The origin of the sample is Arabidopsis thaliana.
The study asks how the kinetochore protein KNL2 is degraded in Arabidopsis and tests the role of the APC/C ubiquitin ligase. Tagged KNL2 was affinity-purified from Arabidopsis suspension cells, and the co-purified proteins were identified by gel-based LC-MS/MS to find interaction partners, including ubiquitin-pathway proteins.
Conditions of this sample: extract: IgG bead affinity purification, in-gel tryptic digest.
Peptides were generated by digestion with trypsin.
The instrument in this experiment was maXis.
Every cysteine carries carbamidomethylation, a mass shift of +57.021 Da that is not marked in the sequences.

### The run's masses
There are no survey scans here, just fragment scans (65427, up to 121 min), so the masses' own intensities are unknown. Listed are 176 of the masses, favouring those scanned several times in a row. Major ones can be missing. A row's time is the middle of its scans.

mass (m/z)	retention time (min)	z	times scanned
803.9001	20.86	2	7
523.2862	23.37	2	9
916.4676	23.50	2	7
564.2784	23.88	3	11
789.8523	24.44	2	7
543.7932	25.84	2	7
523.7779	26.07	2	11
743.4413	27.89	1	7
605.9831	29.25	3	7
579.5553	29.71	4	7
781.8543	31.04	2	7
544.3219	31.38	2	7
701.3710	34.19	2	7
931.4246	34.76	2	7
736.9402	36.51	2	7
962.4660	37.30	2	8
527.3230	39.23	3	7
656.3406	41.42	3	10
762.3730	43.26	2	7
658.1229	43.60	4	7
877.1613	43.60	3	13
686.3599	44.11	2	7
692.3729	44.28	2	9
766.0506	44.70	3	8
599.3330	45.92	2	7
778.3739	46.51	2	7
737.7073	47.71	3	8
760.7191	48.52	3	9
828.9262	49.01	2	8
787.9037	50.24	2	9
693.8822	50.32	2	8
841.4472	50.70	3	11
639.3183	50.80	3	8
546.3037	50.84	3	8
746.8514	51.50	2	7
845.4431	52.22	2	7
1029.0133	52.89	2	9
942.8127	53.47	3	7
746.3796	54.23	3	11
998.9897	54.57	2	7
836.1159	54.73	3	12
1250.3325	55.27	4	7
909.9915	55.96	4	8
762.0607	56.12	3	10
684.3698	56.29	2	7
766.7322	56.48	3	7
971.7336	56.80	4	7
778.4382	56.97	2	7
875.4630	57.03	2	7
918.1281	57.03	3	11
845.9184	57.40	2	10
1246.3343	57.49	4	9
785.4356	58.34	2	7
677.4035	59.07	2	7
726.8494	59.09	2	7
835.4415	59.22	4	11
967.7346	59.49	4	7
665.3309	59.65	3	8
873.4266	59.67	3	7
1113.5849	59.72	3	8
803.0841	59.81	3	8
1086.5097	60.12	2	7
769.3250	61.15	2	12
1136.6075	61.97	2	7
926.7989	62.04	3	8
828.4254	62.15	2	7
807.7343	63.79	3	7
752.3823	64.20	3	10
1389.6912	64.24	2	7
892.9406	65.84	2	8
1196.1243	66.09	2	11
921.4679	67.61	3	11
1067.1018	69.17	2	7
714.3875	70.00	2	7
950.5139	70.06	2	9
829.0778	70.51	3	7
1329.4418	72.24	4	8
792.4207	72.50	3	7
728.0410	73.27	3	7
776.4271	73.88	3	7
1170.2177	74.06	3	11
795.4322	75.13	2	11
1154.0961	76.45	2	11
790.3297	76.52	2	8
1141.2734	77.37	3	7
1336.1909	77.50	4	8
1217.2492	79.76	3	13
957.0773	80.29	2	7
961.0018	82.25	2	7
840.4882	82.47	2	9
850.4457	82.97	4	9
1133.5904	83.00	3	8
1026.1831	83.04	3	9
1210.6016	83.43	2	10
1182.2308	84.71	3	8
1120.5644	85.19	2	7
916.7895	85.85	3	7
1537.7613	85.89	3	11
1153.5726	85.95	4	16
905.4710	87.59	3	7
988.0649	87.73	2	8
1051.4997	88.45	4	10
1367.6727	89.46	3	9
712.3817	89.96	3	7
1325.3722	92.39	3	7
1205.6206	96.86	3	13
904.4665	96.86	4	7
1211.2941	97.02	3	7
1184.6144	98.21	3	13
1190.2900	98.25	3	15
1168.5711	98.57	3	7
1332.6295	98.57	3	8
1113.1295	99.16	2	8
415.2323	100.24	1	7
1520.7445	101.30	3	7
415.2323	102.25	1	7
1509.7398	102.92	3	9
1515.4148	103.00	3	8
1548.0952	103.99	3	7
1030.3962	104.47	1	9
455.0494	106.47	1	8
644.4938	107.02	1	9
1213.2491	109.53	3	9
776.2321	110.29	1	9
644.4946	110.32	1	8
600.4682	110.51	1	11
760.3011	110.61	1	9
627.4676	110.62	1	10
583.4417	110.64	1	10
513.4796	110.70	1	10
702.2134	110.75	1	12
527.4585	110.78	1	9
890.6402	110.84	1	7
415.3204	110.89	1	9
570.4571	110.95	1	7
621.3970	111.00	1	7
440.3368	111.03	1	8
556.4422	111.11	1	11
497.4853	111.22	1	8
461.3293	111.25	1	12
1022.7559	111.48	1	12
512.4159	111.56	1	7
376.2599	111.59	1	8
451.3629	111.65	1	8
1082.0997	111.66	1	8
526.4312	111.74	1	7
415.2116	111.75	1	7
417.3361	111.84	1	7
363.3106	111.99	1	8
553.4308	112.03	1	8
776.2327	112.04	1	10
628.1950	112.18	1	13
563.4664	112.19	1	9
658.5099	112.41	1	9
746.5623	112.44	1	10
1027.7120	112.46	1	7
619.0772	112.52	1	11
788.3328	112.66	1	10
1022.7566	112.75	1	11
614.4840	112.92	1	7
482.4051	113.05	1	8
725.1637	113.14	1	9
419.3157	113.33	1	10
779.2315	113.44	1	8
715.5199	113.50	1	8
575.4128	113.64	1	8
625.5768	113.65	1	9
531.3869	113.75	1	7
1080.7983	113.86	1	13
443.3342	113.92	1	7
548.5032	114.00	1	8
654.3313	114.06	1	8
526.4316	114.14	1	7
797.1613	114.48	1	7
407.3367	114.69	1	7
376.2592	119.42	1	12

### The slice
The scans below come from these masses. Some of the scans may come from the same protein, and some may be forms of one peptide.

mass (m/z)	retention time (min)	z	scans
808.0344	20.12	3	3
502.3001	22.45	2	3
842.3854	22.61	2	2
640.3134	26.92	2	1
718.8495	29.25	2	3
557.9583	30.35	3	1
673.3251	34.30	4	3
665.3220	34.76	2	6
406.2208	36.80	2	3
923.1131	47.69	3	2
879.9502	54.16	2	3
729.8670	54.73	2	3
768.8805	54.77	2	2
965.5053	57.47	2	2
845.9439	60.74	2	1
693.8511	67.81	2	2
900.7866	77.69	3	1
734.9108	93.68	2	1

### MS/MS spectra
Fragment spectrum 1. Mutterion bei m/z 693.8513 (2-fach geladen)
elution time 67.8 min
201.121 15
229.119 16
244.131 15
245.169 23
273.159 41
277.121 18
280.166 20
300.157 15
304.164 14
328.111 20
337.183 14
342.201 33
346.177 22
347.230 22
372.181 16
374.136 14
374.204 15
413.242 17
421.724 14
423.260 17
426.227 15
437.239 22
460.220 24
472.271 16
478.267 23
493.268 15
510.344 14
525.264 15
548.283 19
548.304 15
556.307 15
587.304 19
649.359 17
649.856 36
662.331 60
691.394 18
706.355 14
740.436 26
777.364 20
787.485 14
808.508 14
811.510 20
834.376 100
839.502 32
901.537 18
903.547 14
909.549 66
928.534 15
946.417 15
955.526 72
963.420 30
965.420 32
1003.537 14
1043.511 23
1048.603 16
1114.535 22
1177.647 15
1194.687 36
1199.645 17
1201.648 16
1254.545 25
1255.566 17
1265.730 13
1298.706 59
First choice: (+26)-VFATFNEELYK - unlikely
From: Topless-related protein 2 (TPR2, Q9LRZ0), if the peptide is right
Peak identities: 423.260 is y(3) +LYK | 1043.511 is y(8) | 1114.535 is y(9) +A | 273.159 is b(2) +(+26)-VF | 706.355 is b(6)

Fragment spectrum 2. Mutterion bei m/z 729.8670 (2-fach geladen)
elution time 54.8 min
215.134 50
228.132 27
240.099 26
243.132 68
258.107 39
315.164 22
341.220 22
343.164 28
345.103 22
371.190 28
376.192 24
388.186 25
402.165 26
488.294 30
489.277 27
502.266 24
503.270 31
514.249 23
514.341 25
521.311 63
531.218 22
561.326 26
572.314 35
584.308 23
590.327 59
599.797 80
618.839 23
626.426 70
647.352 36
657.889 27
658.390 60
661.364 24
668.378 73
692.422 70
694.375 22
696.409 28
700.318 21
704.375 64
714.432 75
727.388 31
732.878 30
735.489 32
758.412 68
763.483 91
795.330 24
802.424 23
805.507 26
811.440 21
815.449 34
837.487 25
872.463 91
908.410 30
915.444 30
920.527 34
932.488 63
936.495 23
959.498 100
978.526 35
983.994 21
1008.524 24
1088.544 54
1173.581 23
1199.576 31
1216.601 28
First choice: LEQESGFFFNIK - confident
From: Topless-related protein 2 (TPR2, Q9LRZ0)
Peak identities: 521.311 is y(4) | 668.378 is y(5) +F | 815.449 is y(6) +F | 872.463 is y(7) +G | 959.498 is y(8) +S | 1088.544 is y(9) +E | 1216.601 is y(10) +Q | 243.132 is b(2) +LE | 371.190 is b(3) +Q | 1199.576 is y(10)-NH3 | 599.797 is y(10)-H2O 2+ | 402.165 is internal QESG

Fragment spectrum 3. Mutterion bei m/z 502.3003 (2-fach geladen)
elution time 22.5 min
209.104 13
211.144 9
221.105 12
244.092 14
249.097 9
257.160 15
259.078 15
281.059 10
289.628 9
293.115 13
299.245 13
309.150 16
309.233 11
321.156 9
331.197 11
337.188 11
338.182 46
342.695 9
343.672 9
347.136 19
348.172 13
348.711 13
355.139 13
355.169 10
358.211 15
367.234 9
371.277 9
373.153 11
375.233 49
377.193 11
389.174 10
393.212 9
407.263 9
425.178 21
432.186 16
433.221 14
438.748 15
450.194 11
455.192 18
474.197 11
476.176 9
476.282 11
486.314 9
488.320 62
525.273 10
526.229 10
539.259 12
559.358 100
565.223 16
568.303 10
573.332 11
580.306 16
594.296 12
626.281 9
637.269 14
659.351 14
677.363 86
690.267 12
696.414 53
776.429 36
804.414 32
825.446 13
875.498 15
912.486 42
First choice: KVVPIEYR - confident
From: 60S ribosomal export protein NMD3 (AT9943_LOCUS6298, A0A7G2EB84)
Peak identities: 338.182 is y(2) +YR | 580.306 is y(4) +IE | 677.363 is y(5) +P | 776.429 is y(6) +V | 875.498 is y(7) +V | 321.156 is y(2)-NH3 | 450.194 is y(3)-NH3 | 659.351 is y(5)-H2O | 211.144 is b(2)-NH3 | 407.263 is b(4)-NH3 | 299.245 is a(3)

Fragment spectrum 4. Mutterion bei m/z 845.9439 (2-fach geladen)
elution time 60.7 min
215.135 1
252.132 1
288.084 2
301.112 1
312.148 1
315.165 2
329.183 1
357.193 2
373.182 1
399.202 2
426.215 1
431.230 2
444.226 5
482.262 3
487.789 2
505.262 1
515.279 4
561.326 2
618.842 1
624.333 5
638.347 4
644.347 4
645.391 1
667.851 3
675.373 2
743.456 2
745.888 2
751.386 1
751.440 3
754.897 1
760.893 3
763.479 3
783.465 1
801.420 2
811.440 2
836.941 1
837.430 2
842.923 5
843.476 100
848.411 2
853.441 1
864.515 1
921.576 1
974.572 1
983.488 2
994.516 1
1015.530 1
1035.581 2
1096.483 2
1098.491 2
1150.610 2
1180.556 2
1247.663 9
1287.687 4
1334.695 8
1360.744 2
First choice: VAWSPDGNLLGVSFTK - confident
From: Topless-related protein 2 (TPR2, Q9LRZ0)
Peak identities: 482.262 is y(4) | 638.347 is y(6) +GV | 751.440 is y(7) +L | 864.515 is y(8) +L | 1035.581 is y(10) +GN | 1150.610 is y(11) +D | 1247.663 is y(12) +P | 624.333 is y(12) 2+ | 1334.695 is y(13) +S | 667.851 is y(13) 2+ | 760.893 is y(14) 2+ +W | 357.193 is b(3) +VAW | 444.226 is b(4) +S | 426.215 is b(4)-H2O | 836.941 is p-H2O 2+ | 837.430 is p-NH3 2+

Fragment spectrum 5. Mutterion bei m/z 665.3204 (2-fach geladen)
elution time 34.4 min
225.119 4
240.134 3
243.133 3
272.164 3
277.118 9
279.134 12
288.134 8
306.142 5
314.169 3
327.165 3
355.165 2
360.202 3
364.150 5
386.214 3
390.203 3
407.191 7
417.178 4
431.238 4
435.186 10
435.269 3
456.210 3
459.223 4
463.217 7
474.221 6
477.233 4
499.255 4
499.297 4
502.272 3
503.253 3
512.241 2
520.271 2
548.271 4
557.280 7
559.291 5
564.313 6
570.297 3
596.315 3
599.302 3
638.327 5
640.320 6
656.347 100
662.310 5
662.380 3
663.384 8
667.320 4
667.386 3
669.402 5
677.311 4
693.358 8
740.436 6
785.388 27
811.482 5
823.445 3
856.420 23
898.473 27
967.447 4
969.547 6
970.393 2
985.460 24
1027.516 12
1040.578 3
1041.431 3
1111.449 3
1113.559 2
First choice: TDKEYEEFLR - confident
From: 60S ribosomal export protein NMD3 (AT9943_LOCUS6298, A0A7G2EB84)
Peak identities: 435.269 is y(3) +FLR | 564.313 is y(4) +E | 693.358 is y(5) +E | 856.420 is y(6) +Y | 985.460 is y(7) +E | 1113.559 is y(8) +K | 557.280 is y(8) 2+ | 474.221 is b(4) | 967.447 is y(7)-H2O | 548.271 is y(8)-H2O 2+ | 327.165 is b(3)-H2O | 456.210 is b(4)-H2O | 390.203 is internal EFL

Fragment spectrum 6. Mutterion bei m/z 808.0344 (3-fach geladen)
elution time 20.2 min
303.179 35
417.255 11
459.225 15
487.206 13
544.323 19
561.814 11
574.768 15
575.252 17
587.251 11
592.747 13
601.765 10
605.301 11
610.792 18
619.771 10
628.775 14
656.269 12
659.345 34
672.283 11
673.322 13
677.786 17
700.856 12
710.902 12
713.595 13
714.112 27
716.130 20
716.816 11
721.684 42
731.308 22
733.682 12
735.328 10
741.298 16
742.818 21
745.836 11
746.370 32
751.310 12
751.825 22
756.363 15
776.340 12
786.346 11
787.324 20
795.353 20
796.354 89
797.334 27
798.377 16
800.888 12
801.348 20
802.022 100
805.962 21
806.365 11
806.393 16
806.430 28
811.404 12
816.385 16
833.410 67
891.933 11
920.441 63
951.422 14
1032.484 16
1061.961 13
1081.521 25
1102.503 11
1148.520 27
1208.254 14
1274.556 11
First choice: AGTEN(deam)GRPSSSSAANNSSSDQIQR - likely
From: Topless-related protein 2 (TPR2, Q9LRZ0), if the peptide is right
Peak identities: 303.179 is y(2) +QR | 544.323 is y(4) +QI | 659.345 is y(5) +D | 746.370 is y(6) +S | 833.410 is y(7) +S | 920.441 is y(8) +S | 1148.520 is y(10) +NN | 574.768 is y(10) 2+ | 776.340 is y(15) 2+ | 1032.484 is y(20) 2+ | 1274.556 is b(14) | 751.825 is b(16) 2+ +NN | 795.353 is b(17) 2+ +S | 816.385 is y(7)-NH3 | 601.765 is y(11)-NH3 2+ | 628.775 is b(14)-H2O 2+ | 742.818 is b(16)-H2O 2+ | 786.346 is b(17)-H2O 2+ | 802.022 is p-H2O 3+

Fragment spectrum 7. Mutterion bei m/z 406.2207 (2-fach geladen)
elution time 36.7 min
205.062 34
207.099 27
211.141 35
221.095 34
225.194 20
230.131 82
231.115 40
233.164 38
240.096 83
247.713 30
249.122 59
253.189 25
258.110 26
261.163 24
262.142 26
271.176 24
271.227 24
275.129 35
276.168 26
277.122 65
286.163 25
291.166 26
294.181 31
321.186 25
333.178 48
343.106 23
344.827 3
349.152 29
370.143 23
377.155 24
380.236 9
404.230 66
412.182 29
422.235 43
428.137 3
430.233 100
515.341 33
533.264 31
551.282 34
First choice: unassigned

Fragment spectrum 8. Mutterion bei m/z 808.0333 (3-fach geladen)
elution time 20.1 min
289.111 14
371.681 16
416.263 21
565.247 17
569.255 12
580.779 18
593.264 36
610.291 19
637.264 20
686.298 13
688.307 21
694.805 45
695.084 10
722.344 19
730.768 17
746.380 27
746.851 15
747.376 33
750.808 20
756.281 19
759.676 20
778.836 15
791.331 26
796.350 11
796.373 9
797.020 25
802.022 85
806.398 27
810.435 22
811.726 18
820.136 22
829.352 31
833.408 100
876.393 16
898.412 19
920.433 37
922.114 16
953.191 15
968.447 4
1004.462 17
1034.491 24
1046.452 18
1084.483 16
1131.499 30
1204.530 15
First choice: AGTEN(deam)GRPSSSSAANNSSSDQIQR - possible; AGTENGRPSSSSAAN(deam)NSSSDQIQR - unlikely
From: Topless-related protein 2 (TPR2, Q9LRZ0)
Peak identities, assuming the first: 416.263 is y(3) +IQR | 746.380 is y(6) +SDQ | 833.408 is y(7) +S | 920.433 is y(8) +S | 1034.491 is y(9) +N | 610.291 is y(11) 2+ +AN | 694.805 is b(15) 2+ | 1131.499 is y(10)-NH3 | 593.264 is b(13)-H2O 2+ | 686.298 is b(15)-NH3 2+ | 802.022 is p-H2O 3+

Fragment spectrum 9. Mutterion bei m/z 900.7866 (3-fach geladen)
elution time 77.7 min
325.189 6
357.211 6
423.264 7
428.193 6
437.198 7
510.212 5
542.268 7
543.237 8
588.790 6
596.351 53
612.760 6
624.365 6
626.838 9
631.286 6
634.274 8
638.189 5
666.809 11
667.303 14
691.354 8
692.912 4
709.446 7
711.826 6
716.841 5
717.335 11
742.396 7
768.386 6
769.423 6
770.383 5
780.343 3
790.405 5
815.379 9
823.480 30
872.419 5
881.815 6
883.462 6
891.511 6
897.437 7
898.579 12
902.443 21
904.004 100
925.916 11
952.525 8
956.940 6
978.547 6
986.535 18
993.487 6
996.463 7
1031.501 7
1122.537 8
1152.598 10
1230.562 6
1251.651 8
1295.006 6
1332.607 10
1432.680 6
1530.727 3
First choice: FWNMDNTNLLTVVEAEGGLPNLPR - probable
From: Topless-related protein 2 (TPR2, Q9LRZ0)
Peak identities: 596.351 is y(5) | 709.446 is y(6) +L | 823.480 is y(8) +GG | 952.525 is y(9) +E | 1152.598 is y(11) +EA | 1251.651 is y(12) +V | 1332.607 is b(11)-H2O | 1432.680 is b(12)-NH3 | 1530.727 is b(13)-H2O | 325.189 is internal LPN

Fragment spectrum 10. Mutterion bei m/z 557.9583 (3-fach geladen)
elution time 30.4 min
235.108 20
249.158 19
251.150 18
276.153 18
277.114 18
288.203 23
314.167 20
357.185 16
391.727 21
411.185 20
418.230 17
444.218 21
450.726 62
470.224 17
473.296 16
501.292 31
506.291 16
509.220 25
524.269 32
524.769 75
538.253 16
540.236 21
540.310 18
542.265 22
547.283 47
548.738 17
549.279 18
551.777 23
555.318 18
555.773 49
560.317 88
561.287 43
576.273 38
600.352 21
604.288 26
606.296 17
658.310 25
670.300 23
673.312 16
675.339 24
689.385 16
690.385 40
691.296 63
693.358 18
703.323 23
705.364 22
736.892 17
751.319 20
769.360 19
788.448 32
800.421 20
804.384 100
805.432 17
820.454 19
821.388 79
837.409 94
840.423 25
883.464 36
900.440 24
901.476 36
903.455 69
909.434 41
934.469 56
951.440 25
First choice: HLIHVYAYQGSDLR - confident
From: Topless-related protein 2 (TPR2, Q9LRZ0)
Peak identities: 288.203 is y(2) +LR | 547.283 is y(5) +GSD | 675.339 is y(6) +Q | 909.434 is y(8) +AY | 251.150 is b(2) +HL | 501.292 is b(4) +IH | 600.352 is b(5) +V | 658.310 is y(6)-NH3 | 821.388 is y(7)-NH3 | 473.296 is a(4)

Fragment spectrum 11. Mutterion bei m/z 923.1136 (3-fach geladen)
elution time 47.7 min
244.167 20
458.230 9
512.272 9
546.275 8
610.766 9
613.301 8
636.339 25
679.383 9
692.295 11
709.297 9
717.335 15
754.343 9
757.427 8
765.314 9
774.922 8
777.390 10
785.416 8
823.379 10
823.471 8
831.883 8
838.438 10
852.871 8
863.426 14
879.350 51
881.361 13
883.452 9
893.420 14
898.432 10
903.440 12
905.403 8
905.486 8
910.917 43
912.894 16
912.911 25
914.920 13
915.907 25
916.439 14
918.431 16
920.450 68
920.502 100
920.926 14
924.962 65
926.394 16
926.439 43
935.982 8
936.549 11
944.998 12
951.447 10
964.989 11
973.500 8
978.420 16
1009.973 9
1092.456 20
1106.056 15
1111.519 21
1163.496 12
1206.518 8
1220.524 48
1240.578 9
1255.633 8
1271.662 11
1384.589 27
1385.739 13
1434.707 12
First choice: ILKPGDQALGYDIYGANVNDNEMEK - probable
From: 60S ribosomal export protein NMD3 (AT9943_LOCUS6298, A0A7G2EB84)
Peak identities: 765.314 is y(6) | 879.350 is y(7) +N | 978.420 is y(8) +V | 1092.456 is y(9) +N | 1163.496 is y(10) +A | 1220.524 is y(11) +G | 610.766 is y(11) 2+ | 692.295 is y(12) 2+ +Y | 823.471 is b(8) | 936.549 is b(9) +L | 1271.662 is b(12) +GYD | 636.339 is b(12) 2+ | 838.438 is b(16) 2+ | 944.998 is b(18) 2+ +NV | 935.982 is b(18)-H2O 2+

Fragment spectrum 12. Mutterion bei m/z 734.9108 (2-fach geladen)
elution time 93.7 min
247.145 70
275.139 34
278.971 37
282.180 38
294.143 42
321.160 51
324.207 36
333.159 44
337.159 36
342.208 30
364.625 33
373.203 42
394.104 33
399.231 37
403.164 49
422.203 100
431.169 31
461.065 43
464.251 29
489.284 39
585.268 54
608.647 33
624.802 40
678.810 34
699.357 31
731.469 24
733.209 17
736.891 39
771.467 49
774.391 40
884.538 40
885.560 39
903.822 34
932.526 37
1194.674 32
First choice: (+26)-TFFYLEQLILR - possible
From: 60S ribosomal export protein NMD3 (AT9943_LOCUS6298, A0A7G2EB84), if the peptide is right
Peak identities: 771.467 is y(6) | 884.538 is y(7) +L | 1194.674 is y(9) +FY | 275.139 is b(2) +(+26)-TF | 422.203 is b(3) +F | 585.268 is b(4) +Y | 247.145 is a(2)

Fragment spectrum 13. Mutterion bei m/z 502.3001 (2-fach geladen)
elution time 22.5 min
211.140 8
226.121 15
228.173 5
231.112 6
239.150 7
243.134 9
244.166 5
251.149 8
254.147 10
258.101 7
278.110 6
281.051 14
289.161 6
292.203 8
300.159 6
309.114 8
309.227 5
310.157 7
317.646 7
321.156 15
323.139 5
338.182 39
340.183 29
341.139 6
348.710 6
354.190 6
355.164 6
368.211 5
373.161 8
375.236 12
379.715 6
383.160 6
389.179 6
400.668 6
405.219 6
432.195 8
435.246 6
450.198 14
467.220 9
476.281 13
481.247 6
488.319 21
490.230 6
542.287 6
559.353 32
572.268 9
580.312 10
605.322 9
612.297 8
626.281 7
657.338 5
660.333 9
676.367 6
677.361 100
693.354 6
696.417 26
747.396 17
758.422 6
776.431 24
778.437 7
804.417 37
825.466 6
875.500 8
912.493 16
Same precursor as scan 3 and at about the same time. Shared peaks include that scan's y(2), y(4), y(5), y(6) and y(7).
First choice: KVVPIEYR - confident
From: 60S ribosomal export protein NMD3 (AT9943_LOCUS6298, A0A7G2EB84)
Peak identities: 338.182 is y(2) +YR | 467.220 is y(3) +E | 580.312 is y(4) +I | 677.361 is y(5) +P | 776.431 is y(6) +V | 875.500 is y(7) +V | 228.173 is b(2) +KV | 321.156 is y(2)-NH3 | 450.198 is y(3)-NH3 | 660.333 is y(5)-NH3 | 758.422 is y(6)-H2O | 379.715 is y(6)-H2O 2+ | 211.140 is b(2)-NH3 | 309.227 is b(3)-H2O

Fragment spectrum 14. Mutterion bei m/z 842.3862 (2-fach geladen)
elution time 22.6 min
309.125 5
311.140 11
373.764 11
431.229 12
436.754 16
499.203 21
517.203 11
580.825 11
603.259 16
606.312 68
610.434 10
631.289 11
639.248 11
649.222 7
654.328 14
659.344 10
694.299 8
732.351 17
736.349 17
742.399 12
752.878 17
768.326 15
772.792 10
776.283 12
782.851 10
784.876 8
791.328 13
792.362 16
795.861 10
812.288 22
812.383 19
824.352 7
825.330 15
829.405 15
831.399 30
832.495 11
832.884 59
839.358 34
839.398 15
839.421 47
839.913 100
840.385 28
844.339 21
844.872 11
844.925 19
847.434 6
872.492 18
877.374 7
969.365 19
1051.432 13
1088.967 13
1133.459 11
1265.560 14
First choice: no reliable match

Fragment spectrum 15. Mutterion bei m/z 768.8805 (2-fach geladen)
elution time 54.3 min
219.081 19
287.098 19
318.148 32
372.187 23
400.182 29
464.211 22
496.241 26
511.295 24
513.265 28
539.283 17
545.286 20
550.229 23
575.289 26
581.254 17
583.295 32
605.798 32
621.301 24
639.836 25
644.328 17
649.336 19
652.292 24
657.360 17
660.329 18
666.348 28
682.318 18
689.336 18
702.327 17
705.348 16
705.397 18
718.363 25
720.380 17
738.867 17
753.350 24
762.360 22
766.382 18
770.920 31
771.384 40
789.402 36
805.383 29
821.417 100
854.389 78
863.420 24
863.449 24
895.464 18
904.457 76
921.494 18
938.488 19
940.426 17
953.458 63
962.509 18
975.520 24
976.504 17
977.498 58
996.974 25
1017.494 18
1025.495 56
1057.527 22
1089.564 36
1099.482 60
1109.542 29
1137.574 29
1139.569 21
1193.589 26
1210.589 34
First choice: DGNLLAVTTADN(deam)GFK - probable
From: Topless-related protein 2 (TPR2, Q9LRZ0) (or a close relative)
Peak identities: 581.254 is y(5) | 652.292 is y(6) +A | 854.389 is y(8) +TT | 953.458 is y(9) +V | 1137.574 is y(11) +LA | 287.098 is b(3) +DGN | 400.182 is b(4) +L | 513.265 is b(5) +L | 496.241 is b(5)-NH3 | 666.348 is b(7)-NH3 | 938.488 is b(10)-H2O | 372.187 is a(4)

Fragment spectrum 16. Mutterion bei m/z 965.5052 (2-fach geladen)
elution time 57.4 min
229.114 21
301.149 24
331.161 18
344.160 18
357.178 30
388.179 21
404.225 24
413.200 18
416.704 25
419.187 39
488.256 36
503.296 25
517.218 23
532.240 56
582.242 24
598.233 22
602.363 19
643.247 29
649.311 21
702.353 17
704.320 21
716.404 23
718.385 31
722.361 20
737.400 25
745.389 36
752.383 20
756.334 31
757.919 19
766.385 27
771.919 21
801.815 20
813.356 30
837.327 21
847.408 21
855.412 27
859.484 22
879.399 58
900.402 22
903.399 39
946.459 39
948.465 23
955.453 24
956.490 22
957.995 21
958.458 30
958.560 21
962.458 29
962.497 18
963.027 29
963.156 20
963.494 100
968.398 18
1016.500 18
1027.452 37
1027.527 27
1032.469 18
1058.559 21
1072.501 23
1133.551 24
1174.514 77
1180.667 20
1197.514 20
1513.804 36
First choice: APFTN(deam)GLGLENVNVVTQR - probable
From: Dihydrolipoyl dehydrogenase 1, chloroplastic (LPD1, A8MS68)
Peak identities: 404.225 is y(3) +TQR | 503.296 is y(4) +V | 602.363 is y(5) +V | 716.404 is y(6) +N | 1058.559 is y(9) +ENV | 1513.804 is y(14) | 532.240 is b(5) | 702.353 is b(7) +GL | 956.490 is p-H2O 2+

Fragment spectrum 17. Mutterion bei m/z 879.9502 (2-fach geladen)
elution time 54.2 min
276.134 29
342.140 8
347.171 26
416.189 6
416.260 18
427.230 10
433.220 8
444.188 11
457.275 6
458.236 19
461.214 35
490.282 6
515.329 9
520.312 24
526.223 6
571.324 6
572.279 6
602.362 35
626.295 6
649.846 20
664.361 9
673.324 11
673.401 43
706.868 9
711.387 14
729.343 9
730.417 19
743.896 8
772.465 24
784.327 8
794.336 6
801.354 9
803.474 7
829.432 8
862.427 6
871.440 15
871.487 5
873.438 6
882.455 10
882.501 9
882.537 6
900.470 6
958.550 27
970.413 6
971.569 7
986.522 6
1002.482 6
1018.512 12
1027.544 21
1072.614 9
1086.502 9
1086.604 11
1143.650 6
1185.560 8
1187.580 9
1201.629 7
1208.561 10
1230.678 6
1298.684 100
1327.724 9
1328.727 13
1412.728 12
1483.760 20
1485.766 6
First choice: FQANPDQWVASVQLR - confident
From: 60S ribosomal export protein NMD3 (AT9943_LOCUS6298, A0A7G2EB84)
Peak identities: 416.260 is y(3) +QLR | 515.329 is y(4) +V | 602.362 is y(5) +S | 673.401 is y(6) +A | 772.465 is y(7) +V | 958.550 is y(8) +W | 1086.604 is y(9) +Q | 1201.629 is y(10) +D | 1298.684 is y(11) +P | 649.846 is y(11) 2+ | 1412.728 is y(12) +N | 706.868 is y(12) 2+ | 1483.760 is y(13) +A | 276.134 is b(2) +FQ | 347.171 is b(3) +A | 461.214 is b(4) +N | 801.354 is b(7) +PDQ | 1086.502 is b(9) +WV | 444.188 is b(4)-NH3 | 784.327 is b(7)-NH3 | 970.413 is b(8)-NH3 | 433.220 is a(4) | 871.440 is p-NH3 2+ | 626.295 is internal PDQWV
Probable second peptide in the scan: NPFVICGSTYVPIYK (2+), giving 458.236 is b(4) | 520.312 is y(4) | 571.324 is b(5) | 1027.544 is y(9) | 1187.580 is y(10)

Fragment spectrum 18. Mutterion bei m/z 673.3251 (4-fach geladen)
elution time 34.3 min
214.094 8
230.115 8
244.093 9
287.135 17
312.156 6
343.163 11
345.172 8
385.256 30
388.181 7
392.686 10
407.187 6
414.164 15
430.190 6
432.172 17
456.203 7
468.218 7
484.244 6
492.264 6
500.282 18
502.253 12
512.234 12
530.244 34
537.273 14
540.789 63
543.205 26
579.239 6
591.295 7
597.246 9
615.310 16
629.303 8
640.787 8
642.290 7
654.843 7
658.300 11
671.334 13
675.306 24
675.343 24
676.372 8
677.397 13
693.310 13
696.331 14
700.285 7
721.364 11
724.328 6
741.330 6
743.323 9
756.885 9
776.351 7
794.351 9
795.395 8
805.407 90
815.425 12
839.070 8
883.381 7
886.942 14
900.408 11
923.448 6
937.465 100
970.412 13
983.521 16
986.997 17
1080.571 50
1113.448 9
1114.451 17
First choice: SAQTSNEVTYPAHSHPPASLDDLPR - confident
From: Topless-related protein 2 (TPR2, Q9LRZ0)
Peak identities: 385.256 is y(3) +LPR | 500.282 is y(4) +D | 615.310 is y(5) +D | 815.425 is y(7) +SL | 983.521 is y(9) +PA | 492.264 is y(9) 2+ | 1080.571 is y(10) +P | 540.789 is y(10) 2+ | 721.364 is y(13) 2+ +HSH | 756.885 is y(14) 2+ +A | 805.407 is y(15) 2+ +P | 537.273 is y(15) 3+ | 886.942 is y(16) 2+ +Y | 937.465 is y(17) 2+ +T | 986.997 is y(18) 2+ +V | 287.135 is b(3) +SAQ | 388.181 is b(4) +T | 700.285 is b(7)-H2O | 900.408 is b(9)-H2O | 230.115 is internal QT | 244.093 is internal NE | 343.163 is internal NEV | 432.172 is internal TSNE | 484.244 is internal PASLD | 530.244 is internal PAHSH

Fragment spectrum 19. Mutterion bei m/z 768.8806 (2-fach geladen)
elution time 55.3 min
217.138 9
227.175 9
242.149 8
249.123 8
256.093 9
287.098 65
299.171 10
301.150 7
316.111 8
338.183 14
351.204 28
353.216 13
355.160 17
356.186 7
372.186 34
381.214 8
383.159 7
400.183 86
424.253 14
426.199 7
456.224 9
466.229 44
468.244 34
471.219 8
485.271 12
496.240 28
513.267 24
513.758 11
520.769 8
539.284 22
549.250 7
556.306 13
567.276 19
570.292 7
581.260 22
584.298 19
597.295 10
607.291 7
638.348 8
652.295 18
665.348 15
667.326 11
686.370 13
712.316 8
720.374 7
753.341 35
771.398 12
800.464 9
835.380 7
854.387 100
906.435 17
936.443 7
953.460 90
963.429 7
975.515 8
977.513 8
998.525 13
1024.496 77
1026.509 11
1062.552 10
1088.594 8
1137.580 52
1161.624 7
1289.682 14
The same precursor as scan 15. Shared peaks include scan 15's b(3), b(4), b(5), y(5), y(6), y(8), y(9) and y(11).
First choice: DGNLLAVTTADN(deam)GFK - confident
From: Topless-related protein 2 (TPR2, Q9LRZ0) (or a close relative)
Peak identities: 351.204 is y(3) +GFK | 466.229 is y(4) +N(deam) | 581.260 is y(5) +D | 652.295 is y(6) +A | 753.341 is y(7) +T | 854.387 is y(8) +T | 953.460 is y(9) +V | 1024.496 is y(10) +A | 1137.580 is y(11) +L | 287.098 is b(3) +DGN | 400.183 is b(4) +L | 513.267 is b(5) +L | 584.298 is b(6) +A | 383.159 is b(4)-NH3 | 496.240 is b(5)-NH3 | 567.276 is b(6)-NH3 | 372.186 is a(4) | 485.271 is a(5) | 556.306 is a(6) | 227.175 is internal LL

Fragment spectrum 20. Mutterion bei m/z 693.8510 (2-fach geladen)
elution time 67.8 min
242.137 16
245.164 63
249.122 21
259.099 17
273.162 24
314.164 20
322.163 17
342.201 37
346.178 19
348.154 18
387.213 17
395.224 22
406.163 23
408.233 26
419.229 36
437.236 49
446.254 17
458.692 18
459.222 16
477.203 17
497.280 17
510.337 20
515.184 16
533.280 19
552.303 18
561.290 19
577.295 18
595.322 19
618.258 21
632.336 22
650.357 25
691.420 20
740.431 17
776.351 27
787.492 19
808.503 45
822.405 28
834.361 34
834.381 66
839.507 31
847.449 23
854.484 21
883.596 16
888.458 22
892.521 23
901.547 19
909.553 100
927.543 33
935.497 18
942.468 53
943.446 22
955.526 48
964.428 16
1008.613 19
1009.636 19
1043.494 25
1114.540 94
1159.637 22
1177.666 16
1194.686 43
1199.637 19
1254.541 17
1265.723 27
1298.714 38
First choice: (+26)-VFATFNEELYK - likely
From: Topless-related protein 2 (TPR2, Q9LRZ0), if the peptide is right
Peak identities: 552.303 is y(4) | 942.468 is y(7) +FNE | 1043.494 is y(8) +T | 1114.540 is y(9) +A | 273.162 is b(2) +(+26)-VF | 964.428 is b(8) | 245.164 is a(2)

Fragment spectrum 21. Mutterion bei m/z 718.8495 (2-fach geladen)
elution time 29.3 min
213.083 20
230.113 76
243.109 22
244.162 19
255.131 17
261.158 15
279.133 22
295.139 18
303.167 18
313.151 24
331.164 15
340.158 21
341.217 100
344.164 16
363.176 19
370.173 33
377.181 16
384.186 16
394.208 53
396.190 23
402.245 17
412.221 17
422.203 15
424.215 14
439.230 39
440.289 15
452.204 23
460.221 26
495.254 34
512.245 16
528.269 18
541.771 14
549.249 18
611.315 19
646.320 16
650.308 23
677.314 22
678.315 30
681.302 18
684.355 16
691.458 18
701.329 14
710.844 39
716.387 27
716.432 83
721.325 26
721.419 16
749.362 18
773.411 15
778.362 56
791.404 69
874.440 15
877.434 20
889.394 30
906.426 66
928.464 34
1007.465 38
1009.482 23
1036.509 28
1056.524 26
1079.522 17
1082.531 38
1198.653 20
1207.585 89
First choice: ATASVTPQHWQPN - confident
From: Topless-related protein 2 (TPR2, Q9LRZ0)
Peak identities: 230.113 is y(2) +PN | 681.302 is y(5) +HWQ | 906.426 is y(7) +PQ | 1007.465 is y(8) +T | 331.164 is b(4) | 1079.522 is b(10) | 1207.585 is b(11) +Q | 213.083 is y(2)-NH3 | 340.158 is y(3)-H2O | 889.394 is y(7)-NH3 | 313.151 is b(4)-H2O | 412.221 is b(5)-H2O | 303.167 is a(4) | 363.176 is internal PQH | 452.204 is internal QHW | 677.314 is internal PQHWQ

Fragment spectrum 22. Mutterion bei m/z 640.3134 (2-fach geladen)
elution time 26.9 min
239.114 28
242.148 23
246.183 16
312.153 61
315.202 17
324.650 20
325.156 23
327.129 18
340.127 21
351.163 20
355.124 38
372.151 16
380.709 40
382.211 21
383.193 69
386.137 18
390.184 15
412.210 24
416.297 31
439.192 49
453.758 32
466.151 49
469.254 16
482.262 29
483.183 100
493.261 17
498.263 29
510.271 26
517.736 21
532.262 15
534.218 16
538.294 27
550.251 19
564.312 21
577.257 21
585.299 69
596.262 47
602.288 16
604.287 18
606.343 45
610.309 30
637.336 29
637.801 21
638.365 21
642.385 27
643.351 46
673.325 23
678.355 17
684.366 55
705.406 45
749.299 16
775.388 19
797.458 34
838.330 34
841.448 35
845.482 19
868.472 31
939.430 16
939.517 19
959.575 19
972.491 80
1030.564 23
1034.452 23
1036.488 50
First choice: (pyro)-QDQQLVSHDVK - probable
From: 60S ribosomal export protein NMD3 (AT9943_LOCUS6298, A0A7G2EB84)
Peak identities: 246.183 is y(2) +VK | 498.263 is y(4) +HD | 585.299 is y(5) +S | 684.366 is y(6) +V | 797.458 is y(7) +L | 355.124 is b(3) +(pyro)-QDQ | 483.183 is b(4) +Q | 596.262 is b(5) +L | 1034.452 is b(9) | 517.736 is b(9) 2+ | 466.151 is b(4)-NH3 | 327.129 is a(3) | 340.127 is internal SHD | 372.151 is internal DQQ | 439.192 is internal VSHD

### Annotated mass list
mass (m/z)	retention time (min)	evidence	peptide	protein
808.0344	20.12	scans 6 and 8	AGTEN(deam)GRPSSSSAANNSSSDQIQR (uncertain)	TPR2, if the peptide is right
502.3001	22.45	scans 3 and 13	KVVPIEYR	60S ribosomal export protein NMD3 (A0A7G2EB84)
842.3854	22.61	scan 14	unassigned	-
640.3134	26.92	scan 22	(pyro)-QDQQLVSHDVK	60S ribosomal export protein NMD3 (A0A7G2EB84)
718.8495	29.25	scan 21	ATASVTPQHWQPN	TPR2
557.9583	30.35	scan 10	HLIHVYAYQGSDLR	TPR2
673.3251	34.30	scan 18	SAQTSNEVTYPAHSHPPASLDDLPR	TPR2
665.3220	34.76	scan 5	TDKEYEEFLR	60S ribosomal export protein NMD3 (A0A7G2EB84)
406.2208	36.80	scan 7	unassigned	-
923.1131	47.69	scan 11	ILKPGDQALGYDIYGANVNDNEMEK	60S ribosomal export protein NMD3 (A0A7G2EB84)
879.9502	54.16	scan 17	FQANPDQWVASVQLR	60S ribosomal export protein NMD3 (A0A7G2EB84)
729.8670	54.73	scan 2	LEQESGFFFNIK	TPR2
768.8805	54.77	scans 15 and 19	DGNLLAVTTADN(deam)GFK	TPR2 (or a close relative)
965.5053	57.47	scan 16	APFTN(deam)GLGLENVNVVTQR	LPD1
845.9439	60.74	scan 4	VAWSPDGNLLGVSFTK	TPR2
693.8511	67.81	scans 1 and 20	(+26)-VFATFNEELYK (uncertain)	TPR2, if the peptide is right
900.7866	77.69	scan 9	FWNMDNTNLLTVVEAEGGLPNLPR	TPR2
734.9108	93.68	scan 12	(+26)-TFFYLEQLILR (only a guess)	60S ribosomal export protein NMD3 (A0A7G2EB84), if the peptide is right

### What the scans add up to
- Scans 2, 4, 8, 9, 10, 15, 18, 19 and 21: 8 peptides of Topless-related protein 2 (TPR2, Q9LRZ0). These scans cover residues 28-39, 314-338, 415-444, 613-636, 642-656, 805-817 and 1108-1131 of its 1131 residues. 1 of the peptides could also come from a close relative. Scans 1, 6 and 20 may belong here too.
- Scans 3, 5, 11, 13, 17 and 22: 5 peptides of 60S ribosomal export protein NMD3 (AT9943_LOCUS6298, A0A7G2EB84). These scans cover residues 271-285, 339-357, 486-510 and 564-573 of its 637 residues. Scan 12 may belong here too.